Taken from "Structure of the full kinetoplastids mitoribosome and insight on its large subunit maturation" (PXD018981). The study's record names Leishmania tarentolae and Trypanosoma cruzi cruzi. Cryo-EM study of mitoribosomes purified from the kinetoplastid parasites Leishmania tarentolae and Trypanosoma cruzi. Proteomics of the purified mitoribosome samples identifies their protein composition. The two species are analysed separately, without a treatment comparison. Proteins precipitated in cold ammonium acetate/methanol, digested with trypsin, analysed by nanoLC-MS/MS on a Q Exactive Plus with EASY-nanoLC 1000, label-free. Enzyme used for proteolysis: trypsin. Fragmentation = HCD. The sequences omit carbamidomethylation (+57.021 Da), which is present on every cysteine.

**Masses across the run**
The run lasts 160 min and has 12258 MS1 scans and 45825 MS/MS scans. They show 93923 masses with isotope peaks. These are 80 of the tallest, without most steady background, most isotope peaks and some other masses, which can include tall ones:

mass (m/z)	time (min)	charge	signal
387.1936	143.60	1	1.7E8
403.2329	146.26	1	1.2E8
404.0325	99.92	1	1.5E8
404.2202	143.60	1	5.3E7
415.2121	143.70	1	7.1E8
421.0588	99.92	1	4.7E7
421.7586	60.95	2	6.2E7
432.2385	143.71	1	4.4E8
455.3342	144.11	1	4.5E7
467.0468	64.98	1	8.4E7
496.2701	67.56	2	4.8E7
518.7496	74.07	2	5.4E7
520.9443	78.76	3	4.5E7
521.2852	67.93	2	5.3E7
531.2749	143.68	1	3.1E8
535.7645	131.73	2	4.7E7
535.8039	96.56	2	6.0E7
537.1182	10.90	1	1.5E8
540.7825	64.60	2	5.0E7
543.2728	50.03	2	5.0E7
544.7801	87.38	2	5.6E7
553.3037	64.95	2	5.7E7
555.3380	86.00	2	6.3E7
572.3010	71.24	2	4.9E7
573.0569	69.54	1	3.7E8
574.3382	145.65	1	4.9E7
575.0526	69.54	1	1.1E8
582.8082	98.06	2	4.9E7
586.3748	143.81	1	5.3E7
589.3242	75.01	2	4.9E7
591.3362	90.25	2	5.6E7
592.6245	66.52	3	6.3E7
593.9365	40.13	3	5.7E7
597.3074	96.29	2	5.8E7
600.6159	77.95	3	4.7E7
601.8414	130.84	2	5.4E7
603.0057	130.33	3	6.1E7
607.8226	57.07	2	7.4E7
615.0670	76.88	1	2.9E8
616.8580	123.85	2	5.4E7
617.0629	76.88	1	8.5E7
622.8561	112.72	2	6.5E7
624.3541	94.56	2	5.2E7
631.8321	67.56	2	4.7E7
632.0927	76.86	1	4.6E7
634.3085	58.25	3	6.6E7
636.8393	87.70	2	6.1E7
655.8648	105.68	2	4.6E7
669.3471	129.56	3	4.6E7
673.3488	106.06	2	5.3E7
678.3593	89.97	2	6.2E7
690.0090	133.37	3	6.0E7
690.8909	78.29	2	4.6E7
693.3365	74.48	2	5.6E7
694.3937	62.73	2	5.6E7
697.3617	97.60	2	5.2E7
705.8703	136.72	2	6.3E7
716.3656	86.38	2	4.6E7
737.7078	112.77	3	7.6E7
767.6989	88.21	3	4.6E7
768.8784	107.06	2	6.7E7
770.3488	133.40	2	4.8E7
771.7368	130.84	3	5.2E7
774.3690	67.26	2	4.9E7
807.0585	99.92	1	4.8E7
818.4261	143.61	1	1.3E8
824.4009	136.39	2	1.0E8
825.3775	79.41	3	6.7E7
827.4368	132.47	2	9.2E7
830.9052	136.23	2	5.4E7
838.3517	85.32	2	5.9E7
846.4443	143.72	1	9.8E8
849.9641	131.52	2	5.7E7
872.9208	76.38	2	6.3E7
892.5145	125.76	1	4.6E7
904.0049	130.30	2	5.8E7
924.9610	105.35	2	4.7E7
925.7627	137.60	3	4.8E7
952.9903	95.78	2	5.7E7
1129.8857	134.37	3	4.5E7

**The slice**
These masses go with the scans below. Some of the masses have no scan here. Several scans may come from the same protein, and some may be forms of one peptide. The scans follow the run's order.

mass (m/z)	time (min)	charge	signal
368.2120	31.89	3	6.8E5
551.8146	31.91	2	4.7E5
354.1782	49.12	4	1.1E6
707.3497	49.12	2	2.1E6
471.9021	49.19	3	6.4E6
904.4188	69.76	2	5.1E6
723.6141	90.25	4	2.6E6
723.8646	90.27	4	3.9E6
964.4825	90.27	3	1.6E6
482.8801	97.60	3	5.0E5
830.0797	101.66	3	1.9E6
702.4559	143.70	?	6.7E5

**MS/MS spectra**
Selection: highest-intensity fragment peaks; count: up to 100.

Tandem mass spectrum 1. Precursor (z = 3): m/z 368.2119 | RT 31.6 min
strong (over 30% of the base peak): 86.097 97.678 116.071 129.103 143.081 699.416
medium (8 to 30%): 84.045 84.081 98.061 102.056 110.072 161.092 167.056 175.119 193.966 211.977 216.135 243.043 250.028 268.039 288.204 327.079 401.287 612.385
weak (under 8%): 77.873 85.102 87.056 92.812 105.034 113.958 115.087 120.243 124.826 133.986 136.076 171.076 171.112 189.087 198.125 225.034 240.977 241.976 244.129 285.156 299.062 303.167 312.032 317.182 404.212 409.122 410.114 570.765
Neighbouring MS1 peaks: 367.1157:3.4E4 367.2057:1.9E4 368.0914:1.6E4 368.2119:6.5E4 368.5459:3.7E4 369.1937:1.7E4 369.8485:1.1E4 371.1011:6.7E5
Annotation:
175.119 → y1 +R
288.204 → y2 +L
401.287 → y3 +I
612.385 → y5 +PN
699.416 → y6 +S
189.087 → b2 +ST
404.212 → b4 +SK
171.076 → b2-H2O
161.092 → a2
285.156 → int(SKS-H2O)
303.167 → int(SKS)
317.182 → int(TSK)
84.081 → imm(K-NH3)
86.097 → imm(L/I)
87.056 → imm(N)
Peptide: STSKSPNILR
How sure: 99%
From: 3-methylcrotonoyl-coA carboxylase beta subunit, putative (LtaPh_1106200, A0A640KGP9)

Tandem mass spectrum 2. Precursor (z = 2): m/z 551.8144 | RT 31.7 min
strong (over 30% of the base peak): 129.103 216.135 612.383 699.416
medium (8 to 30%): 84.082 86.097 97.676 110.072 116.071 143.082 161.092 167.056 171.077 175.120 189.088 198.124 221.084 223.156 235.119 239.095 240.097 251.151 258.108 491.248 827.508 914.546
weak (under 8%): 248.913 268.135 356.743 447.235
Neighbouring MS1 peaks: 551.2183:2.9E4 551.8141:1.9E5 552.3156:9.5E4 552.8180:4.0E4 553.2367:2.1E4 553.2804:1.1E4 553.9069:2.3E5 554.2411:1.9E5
Same neutral mass as scan 1, in a different charge state and at about the same time. Recurring here: scan 1's b2, y1, y5 and y6.
Annotation:
175.120 → y1 +R
612.383 → y5
699.416 → y6 +S
827.508 → y7 +K
914.546 → y8 +S
189.088 → b2 +ST
491.248 → b5 +SKS
171.077 → b2-H2O
258.108 → b3-H2O
161.092 → a2
198.124 → int(SK-H2O)
216.135 → int(SK)
84.082 → imm(K-NH3)
86.097 → imm(L/I)
Peptide: STSKSPNILR
How sure: 99%
From: 3-methylcrotonoyl-coA carboxylase beta subunit, putative (LtaPh_1106200, A0A640KGP9)

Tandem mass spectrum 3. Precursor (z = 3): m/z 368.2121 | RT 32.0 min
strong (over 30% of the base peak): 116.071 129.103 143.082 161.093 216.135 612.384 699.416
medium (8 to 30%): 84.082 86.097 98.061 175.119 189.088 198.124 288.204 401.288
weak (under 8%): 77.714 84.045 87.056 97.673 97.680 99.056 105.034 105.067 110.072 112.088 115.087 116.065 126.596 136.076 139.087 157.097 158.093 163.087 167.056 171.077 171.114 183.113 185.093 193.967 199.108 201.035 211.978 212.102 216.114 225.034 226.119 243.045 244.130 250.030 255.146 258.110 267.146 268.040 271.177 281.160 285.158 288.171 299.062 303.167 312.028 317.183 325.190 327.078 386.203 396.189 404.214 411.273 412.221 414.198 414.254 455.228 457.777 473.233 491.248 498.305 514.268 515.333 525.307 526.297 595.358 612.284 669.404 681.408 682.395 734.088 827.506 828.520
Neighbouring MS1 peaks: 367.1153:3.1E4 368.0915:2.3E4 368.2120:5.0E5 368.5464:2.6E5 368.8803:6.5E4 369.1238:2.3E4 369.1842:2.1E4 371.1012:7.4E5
Same neutral mass as scan 2, in a different charge state and at about the same time. The peaks in common include that scan's b2, b5, y1, y5, y6 and y7.
Annotation:
175.119 → y1 +R
288.204 → y2 +L
401.288 → y3 +I
515.333 → y4 +N
612.384 → y5 +P
699.416 → y6 +S
827.506 → y7 +K
457.777 → y8 2+ +S
189.088 → b2 +ST
404.214 → b4 +SK
491.248 → b5 +S
158.093 → y1-NH3
271.177 → y2-NH3
498.305 → y4-NH3
595.358 → y5-NH3
681.408 → y6-H2O
682.395 → y6-NH3
171.077 → b2-H2O
258.110 → b3-H2O
386.203 → b4-H2O
473.233 → b5-H2O
161.093 → a2
157.097 → int(SP-CO)
185.093 → int(SP)
198.124 → int(SK-H2O)
212.102 → int(PN)
216.135 → int(SK)
285.158 → int(SKS-H2O)
303.167 → int(SKS)
317.183 → int(TSK)
325.190 → int(PNI)
412.221 → int(SPNI)
84.082 → imm(K-NH3)
86.097 → imm(L/I)
87.056 → imm(N)
112.088 → imm(R-NH3)
Peptide: STSKSPNILR
How sure: 99%
From: 3-methylcrotonoyl-coA carboxylase beta subunit, putative (LtaPh_1106200, A0A640KGP9)

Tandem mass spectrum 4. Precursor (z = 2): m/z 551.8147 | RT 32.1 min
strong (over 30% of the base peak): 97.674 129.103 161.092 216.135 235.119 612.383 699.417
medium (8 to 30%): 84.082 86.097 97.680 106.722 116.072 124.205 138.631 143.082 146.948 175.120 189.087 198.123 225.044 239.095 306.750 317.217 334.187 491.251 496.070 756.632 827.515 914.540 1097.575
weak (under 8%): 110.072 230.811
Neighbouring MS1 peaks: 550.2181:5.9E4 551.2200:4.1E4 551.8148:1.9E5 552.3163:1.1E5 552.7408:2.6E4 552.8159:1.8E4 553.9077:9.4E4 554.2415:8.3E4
The same neutral mass as scan 3, at another charge and at about the same time. The peaks in common include that scan's b2, b5, y1, y5, y6 and y7.
Annotation:
175.120 → y1 +R
612.383 → y5
699.417 → y6 +S
827.515 → y7 +K
914.540 → y8 +S
189.087 → b2 +ST
491.251 → b5 +SKS
161.092 → a2
84.082 → imm(K-NH3)
86.097 → imm(L/I)
Peptide: STSKSPNILR
How sure: 99%
From: 3-methylcrotonoyl-coA carboxylase beta subunit, putative (LtaPh_1106200, A0A640KGP9)

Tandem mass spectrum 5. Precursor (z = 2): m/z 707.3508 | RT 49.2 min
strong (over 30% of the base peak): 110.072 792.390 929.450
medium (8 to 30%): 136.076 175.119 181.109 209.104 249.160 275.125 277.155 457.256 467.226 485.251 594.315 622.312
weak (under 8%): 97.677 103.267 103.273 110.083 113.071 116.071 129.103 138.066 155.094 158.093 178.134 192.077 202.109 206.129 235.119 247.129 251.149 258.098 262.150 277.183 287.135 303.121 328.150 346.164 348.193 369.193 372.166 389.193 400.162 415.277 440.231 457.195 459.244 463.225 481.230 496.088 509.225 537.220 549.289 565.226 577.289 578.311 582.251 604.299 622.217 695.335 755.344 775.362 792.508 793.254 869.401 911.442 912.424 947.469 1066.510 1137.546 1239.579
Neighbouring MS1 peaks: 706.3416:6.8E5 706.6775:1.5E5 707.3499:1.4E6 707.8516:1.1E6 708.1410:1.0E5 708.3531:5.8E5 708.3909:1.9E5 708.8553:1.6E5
Annotation:
175.119 → y1 +R
467.226 → y3 +YE
582.251 → y4 +D
695.335 → y5 +I
792.390 → y6 +P
929.450 → y7 +H
1066.510 → y8 +H
1137.546 → y9 +A
277.155 → b2 +LY
348.193 → b3 +A
485.251 → b4 +H
622.312 → b5 +H
947.469 → b8 +PID
1239.579 → b10 +YE
158.093 → y1-NH3
287.135 → y2-NH3
565.226 → y4-NH3
775.362 → y6-NH3
911.442 → y7-H2O
912.424 → y7-NH3
604.299 → b5-H2O
249.160 → a2
457.256 → a4
594.315 → a5
181.109 → int(AH-CO)
209.104 → int(AH)
235.119 → int(HP)
247.129 → int(HH-CO)
275.125 → int(HH)
346.164 → int(AHH)
372.166 → int(YAH)
509.225 → int(YAHH)
110.072 → imm(H)
136.076 → imm(Y)
Peptide: LYAHHPIDYER
How sure: 99%
From: 3-methylcrotonoyl-coA carboxylase beta subunit, putative (LtaPh_1106200, A0A640KGP9)

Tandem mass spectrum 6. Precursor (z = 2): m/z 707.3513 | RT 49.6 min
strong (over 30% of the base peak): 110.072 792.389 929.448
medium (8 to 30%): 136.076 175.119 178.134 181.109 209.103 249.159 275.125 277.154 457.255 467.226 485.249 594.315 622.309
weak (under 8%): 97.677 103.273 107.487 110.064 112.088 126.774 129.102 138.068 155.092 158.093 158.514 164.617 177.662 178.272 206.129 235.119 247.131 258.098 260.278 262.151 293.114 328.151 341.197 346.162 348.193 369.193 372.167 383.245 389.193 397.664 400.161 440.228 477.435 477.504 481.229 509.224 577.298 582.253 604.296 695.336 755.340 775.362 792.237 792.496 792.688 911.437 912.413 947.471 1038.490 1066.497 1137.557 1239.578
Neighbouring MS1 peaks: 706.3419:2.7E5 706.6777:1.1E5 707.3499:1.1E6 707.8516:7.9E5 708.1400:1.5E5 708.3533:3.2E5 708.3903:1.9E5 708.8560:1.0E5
Same precursor as scan 5 and at about the same time. Recurring here: scan 5's b10, y1, y3, y4, y5, y6, y7 and y8.
Annotation:
175.119 → y1 +R
467.226 → y3 +YE
582.253 → y4 +D
695.336 → y5 +I
792.389 → y6 +P
929.448 → y7 +H
1066.497 → y8 +H
277.154 → b2 +LY
348.193 → b3 +A
485.249 → b4 +H
622.309 → b5 +H
947.471 → b8 +PID
1239.578 → b10 +YE
158.093 → y1-NH3
775.362 → y6-NH3
911.437 → y7-H2O
912.413 → y7-NH3
604.296 → b5-H2O
249.159 → a2
457.255 → a4
594.315 → a5
181.109 → int(AH-CO)
209.103 → int(AH)
235.119 → int(HP)
247.131 → int(HH-CO)
275.125 → int(HH)
293.114 → int(YE)
346.162 → int(AHH)
372.167 → int(YAH)
509.224 → int(YAHH)
110.072 → imm(H)
112.088 → imm(R-NH3)
136.076 → imm(Y)
Peptide: LYAHHPIDYER
How sure: 99%
From: 3-methylcrotonoyl-coA carboxylase beta subunit, putative (LtaPh_1106200, A0A640KGP9)

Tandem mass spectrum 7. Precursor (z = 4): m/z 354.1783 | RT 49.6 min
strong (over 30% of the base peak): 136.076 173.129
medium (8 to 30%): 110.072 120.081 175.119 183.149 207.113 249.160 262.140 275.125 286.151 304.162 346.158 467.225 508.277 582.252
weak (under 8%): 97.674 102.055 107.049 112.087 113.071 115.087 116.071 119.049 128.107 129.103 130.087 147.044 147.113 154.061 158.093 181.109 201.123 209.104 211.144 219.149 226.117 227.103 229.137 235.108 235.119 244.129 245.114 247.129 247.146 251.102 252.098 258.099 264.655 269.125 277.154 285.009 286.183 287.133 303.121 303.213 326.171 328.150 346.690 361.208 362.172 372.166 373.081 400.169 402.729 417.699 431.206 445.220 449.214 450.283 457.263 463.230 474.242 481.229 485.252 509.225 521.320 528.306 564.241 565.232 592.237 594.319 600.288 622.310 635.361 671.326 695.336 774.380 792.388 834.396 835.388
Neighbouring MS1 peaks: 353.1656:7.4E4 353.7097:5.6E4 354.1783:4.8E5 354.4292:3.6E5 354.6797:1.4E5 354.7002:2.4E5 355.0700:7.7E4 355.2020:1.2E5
The same neutral mass as scan 5, at another charge and at about the same time. The peaks in common include that scan's b2, b4, b5, y1, y3, y4, y5 and y6.
Annotation:
175.119 → y1 +R
304.162 → y2 +E
467.225 → y3 +Y
582.252 → y4 +D
695.336 → y5 +I
792.388 → y6 +P
277.154 → b2 +LY
485.252 → b4 +AH
622.310 → b5 +H
474.242 → b8 2+ +PID
158.093 → y1-NH3
286.151 → y2-H2O
287.133 → y2-NH3
449.214 → y3-H2O
564.241 → y4-H2O
774.380 → y6-H2O
249.160 → a2
594.319 → a5
181.109 → int(AH-CO)
183.149 → int(PI-CO)
207.113 → int(YA-CO)
209.104 → int(AH)
211.144 → int(PI)
235.108 → int(YA)
235.119 → int(HP)
247.129 → int(HH-CO)
275.125 → int(HH)
326.171 → int(PID)
372.166 → int(YAH)
463.230 → int(HPID)
509.225 → int(YAHH)
102.055 → imm(E)
110.072 → imm(H)
112.087 → imm(R-NH3)
136.076 → imm(Y)
Peptide: LYAHHPIDYER
How sure: 99%
From: 3-methylcrotonoyl-coA carboxylase beta subunit, putative (LtaPh_1106200, A0A640KGP9)

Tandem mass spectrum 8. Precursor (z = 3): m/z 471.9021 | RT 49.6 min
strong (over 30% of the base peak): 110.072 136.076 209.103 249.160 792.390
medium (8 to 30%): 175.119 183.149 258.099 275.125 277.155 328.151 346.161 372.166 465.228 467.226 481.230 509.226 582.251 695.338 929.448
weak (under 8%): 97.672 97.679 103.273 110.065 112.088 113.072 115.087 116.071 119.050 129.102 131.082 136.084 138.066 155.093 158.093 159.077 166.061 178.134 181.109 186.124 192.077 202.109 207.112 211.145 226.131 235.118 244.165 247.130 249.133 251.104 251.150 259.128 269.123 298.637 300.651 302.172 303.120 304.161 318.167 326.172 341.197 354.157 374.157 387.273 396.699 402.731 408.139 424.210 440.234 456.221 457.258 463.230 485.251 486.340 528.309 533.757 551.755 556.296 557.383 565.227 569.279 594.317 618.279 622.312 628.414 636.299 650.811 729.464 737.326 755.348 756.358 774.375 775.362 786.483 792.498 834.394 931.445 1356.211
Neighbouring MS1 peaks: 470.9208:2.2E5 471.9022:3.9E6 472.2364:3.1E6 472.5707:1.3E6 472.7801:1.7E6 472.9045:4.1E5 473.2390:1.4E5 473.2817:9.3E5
Same neutral mass as scan 7, in a different charge state and at about the same time. Recurring here: scan 7's b4, b5, y1, y2, y3, y4, y5 and y6.
Annotation:
175.119 → y1 +R
304.161 → y2 +E
467.226 → y3 +Y
582.251 → y4 +D
695.338 → y5 +I
792.390 → y6 +P
396.699 → y6 2+
929.448 → y7 +H
465.228 → y7 2+
533.757 → y8 2+ +H
569.279 → y9 2+ +A
650.811 → y10 2+ +Y
277.155 → b2 +LY
485.251 → b4 +AH
622.312 → b5 +H
158.093 → y1-NH3
565.227 → y4-NH3
774.375 → y6-H2O
775.362 → y6-NH3
456.221 → y7-H2O 2+
249.160 → a2
457.258 → a4
594.317 → a5
181.109 → int(AH-CO)
183.149 → int(PI-CO)
209.103 → int(AH)
211.145 → int(PI)
235.118 → int(HP)
247.130 → int(HH-CO)
275.125 → int(HH)
326.172 → int(PID)
346.161 → int(AHH)
372.166 → int(YAH)
408.139 → int(DYE)
463.230 → int(HPID)
509.226 → int(YAHH)
618.279 → int(PIDYE)
110.072 → imm(H)
112.088 → imm(R-NH3)
136.076 → imm(Y)
Peptide: LYAHHPIDYER
How sure: 99%
From: 3-methylcrotonoyl-coA carboxylase beta subunit, putative (LtaPh_1106200, A0A640KGP9)

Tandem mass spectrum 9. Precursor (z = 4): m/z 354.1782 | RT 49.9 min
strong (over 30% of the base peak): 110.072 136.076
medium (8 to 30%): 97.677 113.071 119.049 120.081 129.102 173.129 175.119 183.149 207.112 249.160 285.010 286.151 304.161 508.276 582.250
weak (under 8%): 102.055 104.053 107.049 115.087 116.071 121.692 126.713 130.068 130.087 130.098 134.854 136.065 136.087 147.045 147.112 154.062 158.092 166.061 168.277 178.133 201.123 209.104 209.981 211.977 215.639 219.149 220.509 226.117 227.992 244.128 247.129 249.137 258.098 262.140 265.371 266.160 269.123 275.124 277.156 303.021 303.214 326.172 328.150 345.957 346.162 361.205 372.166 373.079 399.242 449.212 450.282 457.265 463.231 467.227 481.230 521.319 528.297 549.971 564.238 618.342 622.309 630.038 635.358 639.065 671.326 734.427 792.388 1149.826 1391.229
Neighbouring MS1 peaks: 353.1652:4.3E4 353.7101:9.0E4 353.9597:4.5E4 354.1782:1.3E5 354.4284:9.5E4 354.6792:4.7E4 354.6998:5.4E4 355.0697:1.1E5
Same precursor as scan 7 and at about the same time. Recurring here: that scan's b2, b5, y1, y2, y3, y4 and y6.
Annotation:
175.119 → y1 +R
304.161 → y2 +E
467.227 → y3 +Y
582.250 → y4 +D
792.388 → y6 +PI
277.156 → b2 +LY
622.309 → b5 +AHH
158.092 → y1-NH3
286.151 → y2-H2O
449.212 → y3-H2O
564.238 → y4-H2O
249.160 → a2
209.104 → int(AH)
247.129 → int(HH-CO)
275.124 → int(HH)
326.172 → int(PID)
346.162 → int(AHH)
372.166 → int(YAH)
463.231 → int(HPID)
102.055 → imm(E)
110.072 → imm(H)
136.076 → imm(Y)
Peptide: LYAHHPIDYER
How sure: 99%
From: 3-methylcrotonoyl-coA carboxylase beta subunit, putative (LtaPh_1106200, A0A640KGP9)

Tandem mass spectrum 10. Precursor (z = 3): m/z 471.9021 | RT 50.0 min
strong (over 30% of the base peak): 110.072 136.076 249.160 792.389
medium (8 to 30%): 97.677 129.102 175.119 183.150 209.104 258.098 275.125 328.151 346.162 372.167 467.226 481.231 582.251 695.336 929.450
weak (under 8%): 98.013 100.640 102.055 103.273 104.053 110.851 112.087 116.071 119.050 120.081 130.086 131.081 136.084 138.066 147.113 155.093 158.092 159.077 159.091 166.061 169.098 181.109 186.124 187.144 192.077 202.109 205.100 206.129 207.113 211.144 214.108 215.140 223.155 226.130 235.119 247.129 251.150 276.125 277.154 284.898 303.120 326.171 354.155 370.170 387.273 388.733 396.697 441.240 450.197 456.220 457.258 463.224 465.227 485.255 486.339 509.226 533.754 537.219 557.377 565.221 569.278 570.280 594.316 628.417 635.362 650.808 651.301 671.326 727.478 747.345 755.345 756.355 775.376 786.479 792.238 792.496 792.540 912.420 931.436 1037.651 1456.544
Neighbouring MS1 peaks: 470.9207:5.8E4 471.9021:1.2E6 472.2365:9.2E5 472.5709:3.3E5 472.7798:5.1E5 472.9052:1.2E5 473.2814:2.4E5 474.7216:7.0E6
Same precursor as scan 8 and at about the same time. Recurring here: scan 8's y5, y6, y6 2+, y7, y7 2+, y8 2+, y9 2+ and y10 2+.
Annotation:
175.119 → y1 +R
467.226 → y3 +YE
582.251 → y4 +D
695.336 → y5 +I
792.389 → y6 +P
396.697 → y6 2+
929.450 → y7 +H
465.227 → y7 2+
533.754 → y8 2+ +H
569.278 → y9 2+ +A
650.808 → y10 2+ +Y
277.154 → b2 +LY
485.255 → b4 +AH
158.092 → y1-NH3
450.197 → y3-NH3
565.221 → y4-NH3
912.420 → y7-NH3
456.220 → y7-H2O 2+
249.160 → a2
457.258 → a4
181.109 → int(AH-CO)
183.150 → int(PI-CO)
209.104 → int(AH)
211.144 → int(PI)
235.119 → int(HP)
247.129 → int(HH-CO)
275.125 → int(HH)
326.171 → int(PID)
346.162 → int(AHH)
372.167 → int(YAH)
509.226 → int(YAHH)
102.055 → imm(E)
110.072 → imm(H)
112.087 → imm(R-NH3)
136.076 → imm(Y)
Peptide: LYAHHPIDYER
How sure: 99%
From: 3-methylcrotonoyl-coA carboxylase beta subunit, putative (LtaPh_1106200, A0A640KGP9)

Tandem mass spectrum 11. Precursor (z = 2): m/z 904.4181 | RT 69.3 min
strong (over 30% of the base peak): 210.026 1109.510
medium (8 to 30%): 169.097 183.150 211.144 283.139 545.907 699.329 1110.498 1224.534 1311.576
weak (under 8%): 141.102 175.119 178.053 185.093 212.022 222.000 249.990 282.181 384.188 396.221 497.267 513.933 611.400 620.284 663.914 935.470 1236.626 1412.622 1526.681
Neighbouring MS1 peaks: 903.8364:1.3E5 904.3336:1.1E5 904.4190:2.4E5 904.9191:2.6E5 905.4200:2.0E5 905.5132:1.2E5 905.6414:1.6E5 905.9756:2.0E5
Annotation:
175.119 → y1 +R
620.284 → y5
1109.510 → y9
1224.534 → y10 +D
1311.576 → y11 +S
1412.622 → y12 +T
1526.681 → y13 +N
211.144 → b2 +LP
282.181 → b3 +A
396.221 → b4 +N
497.267 → b5 +T
699.329 → b7 +SD
183.150 → a2
283.139 → int(PAN)
384.188 → int(PANT)
Peptide: LPANTSDPTYQENMAR
How sure: 99%
From: 3-methylcrotonoyl-coA carboxylase beta subunit, putative (LtaPh_1106200, A0A640KGP9)

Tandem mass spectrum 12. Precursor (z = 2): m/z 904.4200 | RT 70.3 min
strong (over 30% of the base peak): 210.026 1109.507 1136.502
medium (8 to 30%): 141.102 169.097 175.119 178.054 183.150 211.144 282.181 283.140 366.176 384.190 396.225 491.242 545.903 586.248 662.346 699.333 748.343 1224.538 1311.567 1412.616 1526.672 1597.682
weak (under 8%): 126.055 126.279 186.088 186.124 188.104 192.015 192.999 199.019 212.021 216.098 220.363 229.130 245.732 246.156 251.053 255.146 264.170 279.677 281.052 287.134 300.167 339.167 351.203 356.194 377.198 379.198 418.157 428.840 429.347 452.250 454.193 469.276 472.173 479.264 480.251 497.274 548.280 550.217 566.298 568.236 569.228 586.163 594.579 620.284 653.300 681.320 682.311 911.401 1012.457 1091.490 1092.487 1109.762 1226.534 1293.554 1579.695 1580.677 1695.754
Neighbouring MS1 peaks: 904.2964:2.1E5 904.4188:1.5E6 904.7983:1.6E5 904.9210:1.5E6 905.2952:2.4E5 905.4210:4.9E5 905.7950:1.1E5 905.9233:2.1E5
Same precursor as scan 11. The peaks in common include scan 11's b5, b7, y1, y5, y9, y10, y11 and y12.
Annotation:
175.119 → y1 +R
246.156 → y2 +A
377.198 → y3 +M
491.242 → y4 +N
620.284 → y5 +E
748.343 → y6 +Q
911.401 → y7 +Y
1012.457 → y8 +T
1109.507 → y9 +P
1224.538 → y10 +D
1311.567 → y11 +S
1412.616 → y12 +T
1597.682 → y14 +AN
211.144 → b2 +LP
282.181 → b3 +A
396.225 → b4 +N
497.274 → b5 +T
699.333 → b7 +SD
229.130 → y2-NH3
1091.490 → y9-H2O
1092.487 → y9-NH3
1293.554 → y11-H2O
1579.695 → y14-H2O
1580.677 → y14-NH3
264.170 → b3-H2O
379.198 → b4-NH3
479.264 → b5-H2O
480.251 → b5-NH3
566.298 → b6-H2O
681.320 → b7-H2O
682.311 → b7-NH3
183.150 → a2
469.276 → a5
141.102 → int(PA-CO)
169.097 → int(PA)
186.088 → int(AN)
188.104 → int(NT-CO)
216.098 → int(NT)
283.140 → int(PAN)
287.134 → int(ANT)
384.190 → int(PANT)
418.157 → int(NTSD)
586.248 → int(PANTSD)
Peptide: LPANTSDPTYQENMAR
How sure: 99%
From: 3-methylcrotonoyl-coA carboxylase beta subunit, putative (LtaPh_1106200, A0A640KGP9)

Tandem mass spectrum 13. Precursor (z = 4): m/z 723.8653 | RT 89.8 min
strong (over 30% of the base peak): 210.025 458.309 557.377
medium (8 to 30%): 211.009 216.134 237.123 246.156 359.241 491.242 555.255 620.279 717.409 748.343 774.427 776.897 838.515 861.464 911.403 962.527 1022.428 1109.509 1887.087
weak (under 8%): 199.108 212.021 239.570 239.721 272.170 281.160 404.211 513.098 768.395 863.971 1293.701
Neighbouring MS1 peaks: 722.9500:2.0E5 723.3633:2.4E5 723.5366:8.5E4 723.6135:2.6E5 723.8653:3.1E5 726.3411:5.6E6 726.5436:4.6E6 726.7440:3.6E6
Annotation:
246.156 → y2 +AR
620.279 → y5 +ENM
748.343 → y6 +Q
911.403 → y7 +Y
1109.509 → y9 +PT
555.255 → y9 2+
404.211 → b4
491.242 → b5 +S
237.123 → b5-H2O 2+
Peptide: STSKSPNILRLPANTSDPTYQENMAR picked at isotope +1
How sure: 90%
From: 3-methylcrotonoyl-coA carboxylase beta subunit, putative (LtaPh_1106200, A0A640KGP9)

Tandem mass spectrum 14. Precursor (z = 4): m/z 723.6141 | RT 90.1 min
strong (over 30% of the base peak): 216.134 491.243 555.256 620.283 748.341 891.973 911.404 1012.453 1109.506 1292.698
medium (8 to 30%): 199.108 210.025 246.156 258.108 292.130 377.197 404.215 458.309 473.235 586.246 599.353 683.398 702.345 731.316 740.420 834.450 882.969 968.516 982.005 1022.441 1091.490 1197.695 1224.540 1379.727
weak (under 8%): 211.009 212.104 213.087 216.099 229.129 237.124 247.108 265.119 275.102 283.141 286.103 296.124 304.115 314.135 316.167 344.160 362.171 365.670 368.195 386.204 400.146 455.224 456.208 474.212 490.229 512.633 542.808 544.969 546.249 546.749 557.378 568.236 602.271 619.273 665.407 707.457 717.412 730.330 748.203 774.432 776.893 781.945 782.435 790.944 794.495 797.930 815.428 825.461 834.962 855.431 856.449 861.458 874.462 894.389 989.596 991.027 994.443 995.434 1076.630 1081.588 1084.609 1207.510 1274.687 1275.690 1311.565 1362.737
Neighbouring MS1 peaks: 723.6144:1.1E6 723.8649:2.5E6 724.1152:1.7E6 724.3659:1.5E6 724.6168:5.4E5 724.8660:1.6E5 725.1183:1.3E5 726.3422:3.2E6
Against scan 12, the neutral mass is about 1083.60 Da heavier. The peaks in common include that scan's y3, y5, y6, y7, y8, y9, y10 and y11.
Annotation:
246.156 → y2 +AR
377.197 → y3 +M
620.283 → y5 +EN
748.341 → y6 +Q
911.404 → y7 +Y
456.208 → y7 2+
1012.453 → y8 +T
1109.506 → y9 +P
555.256 → y9 2+
1224.540 → y10 +D
1311.565 → y11 +S
404.215 → b4
491.243 → b5 +S
702.345 → b7 +PN
815.428 → b8 +I
1084.609 → b10 +LR
542.808 → b10 2+
1197.695 → b11 +L
599.353 → b11 2+
683.398 → b13 2+ +PA
740.420 → b14 2+ +N
790.944 → b15 2+ +T
834.450 → b16 2+ +S
891.973 → b17 2+ +D
991.027 → b19 2+ +PT
229.129 → y2-NH3
602.271 → y5-H2O
730.330 → y6-H2O
731.316 → y6-NH3
365.670 → y6-H2O 2+
894.389 → y7-NH3
994.443 → y8-H2O
995.434 → y8-NH3
1091.490 → y9-H2O
546.249 → y9-H2O 2+
546.749 → y9-NH3 2+
1207.510 → y10-NH3
258.108 → b3-H2O
386.204 → b4-H2O
473.235 → b5-H2O
237.124 → b5-H2O 2+
781.945 → b15-H2O 2+
782.435 → b15-NH3 2+
825.461 → b16-H2O 2+
882.969 → b17-H2O 2+
199.108 → int(PT)
212.104 → int(PN)
213.087 → int(DP)
216.099 → int(NT)
216.134 → int(SK)
247.108 → int(TY-H2O)
265.119 → int(TY)
283.141 → int(PAN)
286.103 → int(TSD-H2O)
292.130 → int(YQ)
296.124 → int(DPT-H2O)
304.115 → int(TSD)
314.135 → int(DPT)
344.160 → int(PTY-H2O)
362.171 → int(PTY)
490.229 → int(PTYQ)
586.246 → int(PANTSD)
619.273 → int(PTYQE)
707.457 → int(PNILRL)
Peptide: STSKSPNILRLPANTSDPTYQENMAR
How sure: 99%
From: 3-methylcrotonoyl-coA carboxylase beta subunit, putative (LtaPh_1106200, A0A640KGP9)

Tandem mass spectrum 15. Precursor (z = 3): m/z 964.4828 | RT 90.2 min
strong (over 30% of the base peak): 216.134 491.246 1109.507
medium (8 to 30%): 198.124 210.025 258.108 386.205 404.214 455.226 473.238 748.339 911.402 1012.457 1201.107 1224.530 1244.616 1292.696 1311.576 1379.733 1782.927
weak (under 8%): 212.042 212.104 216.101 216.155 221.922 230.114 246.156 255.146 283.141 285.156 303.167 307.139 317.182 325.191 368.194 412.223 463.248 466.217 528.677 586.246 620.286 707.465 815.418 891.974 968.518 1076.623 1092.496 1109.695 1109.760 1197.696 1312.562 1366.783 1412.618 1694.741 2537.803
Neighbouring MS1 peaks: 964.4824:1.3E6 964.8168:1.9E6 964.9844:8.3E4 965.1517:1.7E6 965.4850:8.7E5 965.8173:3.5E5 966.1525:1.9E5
The same neutral mass as scan 14, at another charge and at about the same time. The peaks in common include that scan's y2, y5, y6, y7, y8, y9, y10 and y11.
Annotation:
246.156 → y2 +AR
620.286 → y5 +ENM
748.339 → y6 +Q
911.402 → y7 +Y
1012.457 → y8 +T
1109.507 → y9 +P
1224.530 → y10 +D
1311.576 → y11 +S
1412.618 → y12 +T
1694.741 → y15 +PAN
1244.616 → y22 2+
404.214 → b4
491.246 → b5 +S
815.418 → b8 +PNI
1197.696 → b11 +LRL
1782.927 → b17
891.974 → b17 2+
1201.107 → b22 2+
1092.496 → y9-NH3
258.108 → b3-H2O
386.205 → b4-H2O
473.238 → b5-H2O
463.248 → a5
198.124 → int(SK-H2O)
212.104 → int(PN)
216.134 → int(SK)
283.141 → int(PAN)
285.156 → int(SKS-H2O)
303.167 → int(SKS)
317.182 → int(TSK)
586.246 → int(PANTSD)
Peptide: STSKSPNILRLPANTSDPTYQENMAR
How sure: 99%
From: 3-methylcrotonoyl-coA carboxylase beta subunit, putative (LtaPh_1106200, A0A640KGP9)

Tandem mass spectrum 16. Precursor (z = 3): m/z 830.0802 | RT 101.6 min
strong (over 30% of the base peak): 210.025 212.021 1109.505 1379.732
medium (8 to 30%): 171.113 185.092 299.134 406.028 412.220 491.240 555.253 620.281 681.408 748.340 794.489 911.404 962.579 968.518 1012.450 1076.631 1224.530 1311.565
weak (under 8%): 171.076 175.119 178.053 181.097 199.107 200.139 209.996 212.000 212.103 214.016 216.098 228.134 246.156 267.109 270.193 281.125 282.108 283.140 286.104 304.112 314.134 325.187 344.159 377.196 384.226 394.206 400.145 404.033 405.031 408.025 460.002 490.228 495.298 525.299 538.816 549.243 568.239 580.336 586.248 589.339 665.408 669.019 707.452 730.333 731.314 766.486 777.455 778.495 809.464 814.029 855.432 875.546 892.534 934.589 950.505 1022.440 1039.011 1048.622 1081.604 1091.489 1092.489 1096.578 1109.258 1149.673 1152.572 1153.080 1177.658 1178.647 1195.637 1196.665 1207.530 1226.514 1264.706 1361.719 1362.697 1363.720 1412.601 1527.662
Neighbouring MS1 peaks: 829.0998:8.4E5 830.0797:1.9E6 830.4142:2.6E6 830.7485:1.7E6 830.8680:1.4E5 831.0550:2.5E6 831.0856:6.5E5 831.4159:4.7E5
Compared with scan 15, this peptide measures about 403.21 Da lighter. Shared peaks include scan 15's y5, y6, y7, y8, y9, y10, y11 and y12. Moved by the same mass: scan 15's b8 to 412.220 (b4 here), b11 to 794.489 (b7 here), b17 to 1379.732 (b13 here).
Annotation:
175.119 → y1 +R
246.156 → y2 +A
377.196 → y3 +M
491.240 → y4 +N
620.281 → y5 +E
748.340 → y6 +Q
911.404 → y7 +Y
1012.450 → y8 +T
1109.505 → y9 +P
555.253 → y9 2+
1224.530 → y10 +D
1311.565 → y11 +S
1412.601 → y12 +T
1039.011 → y18 2+
1152.572 → y20 2+ +NI
185.092 → b2 +SP
299.134 → b3 +N
412.220 → b4 +I
525.299 → b5 +L
681.408 → b6 +R
794.489 → b7 +L
962.579 → b9 +PA
1076.631 → b10 +N
538.816 → b10 2+
1177.658 → b11 +T
589.339 → b11 2+
1264.706 → b12 +S
1379.732 → b13 +D
730.333 → y6-H2O
731.314 → y6-NH3
1091.489 → y9-H2O
1092.489 → y9-NH3
281.125 → b3-H2O
282.108 → b3-NH3
394.206 → b4-H2O
777.455 → b7-NH3
580.336 → b11-H2O 2+
1361.719 → b13-H2O
1362.697 → b13-NH3
384.226 → a4
934.589 → a9
1048.622 → a10
1149.673 → a11
171.113 → int(PT-CO)
181.097 → int(PT-H2O)
199.107 → int(PT)
200.139 → int(NI-CO)
212.103 → int(PN)
216.098 → int(NT)
228.134 → int(NI)
270.193 → int(LR)
283.140 → int(PAN)
286.104 → int(TSD-H2O)
304.112 → int(TSD)
314.134 → int(DPT)
325.187 → int(PNI)
490.228 → int(PTYQ)
586.248 → int(PANTSD)
707.452 → int(PNILRL)
1153.080 → y20 2+ isotope
Peptide: SPNILRLPANTSDPTYQENMAR
How sure: 99%
From: 3-methylcrotonoyl-coA carboxylase beta subunit, putative (LtaPh_1106200, A0A640KGP9)

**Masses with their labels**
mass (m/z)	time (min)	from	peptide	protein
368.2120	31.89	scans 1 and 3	STSKSPNILR	3-methylcrotonoyl-coA carboxylase beta subunit, putative (A0A640KGP9)
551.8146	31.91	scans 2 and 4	STSKSPNILR	3-methylcrotonoyl-coA carboxylase beta subunit, putative (A0A640KGP9)
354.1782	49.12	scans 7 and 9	LYAHHPIDYER	3-methylcrotonoyl-coA carboxylase beta subunit, putative (A0A640KGP9)
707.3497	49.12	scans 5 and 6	LYAHHPIDYER	3-methylcrotonoyl-coA carboxylase beta subunit, putative (A0A640KGP9)
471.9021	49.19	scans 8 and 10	LYAHHPIDYER	3-methylcrotonoyl-coA carboxylase beta subunit, putative (A0A640KGP9)
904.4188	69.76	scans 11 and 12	LPANTSDPTYQENMAR	3-methylcrotonoyl-coA carboxylase beta subunit, putative (A0A640KGP9)
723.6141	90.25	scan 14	STSKSPNILRLPANTSDPTYQENMAR	3-methylcrotonoyl-coA carboxylase beta subunit, putative (A0A640KGP9)
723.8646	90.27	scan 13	STSKSPNILRLPANTSDPTYQENMAR picked at isotope +1	3-methylcrotonoyl-coA carboxylase beta subunit, putative (A0A640KGP9)
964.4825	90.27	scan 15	STSKSPNILRLPANTSDPTYQENMAR	3-methylcrotonoyl-coA carboxylase beta subunit, putative (A0A640KGP9)
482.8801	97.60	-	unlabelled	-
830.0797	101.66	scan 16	SPNILRLPANTSDPTYQENMAR	3-methylcrotonoyl-coA carboxylase beta subunit, putative (A0A640KGP9)
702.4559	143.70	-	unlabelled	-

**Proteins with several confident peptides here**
- Scans 1, 2, 3, 4, 5, 6, 7, 8, 9, 10, 11, 12, 13, 14, 15 and 16: 5 peptides of 3-methylcrotonoyl-coA carboxylase beta subunit, putative (LtaPh_1106200, A0A640KGP9). These scans cover residues 134-170 of its 329 residues.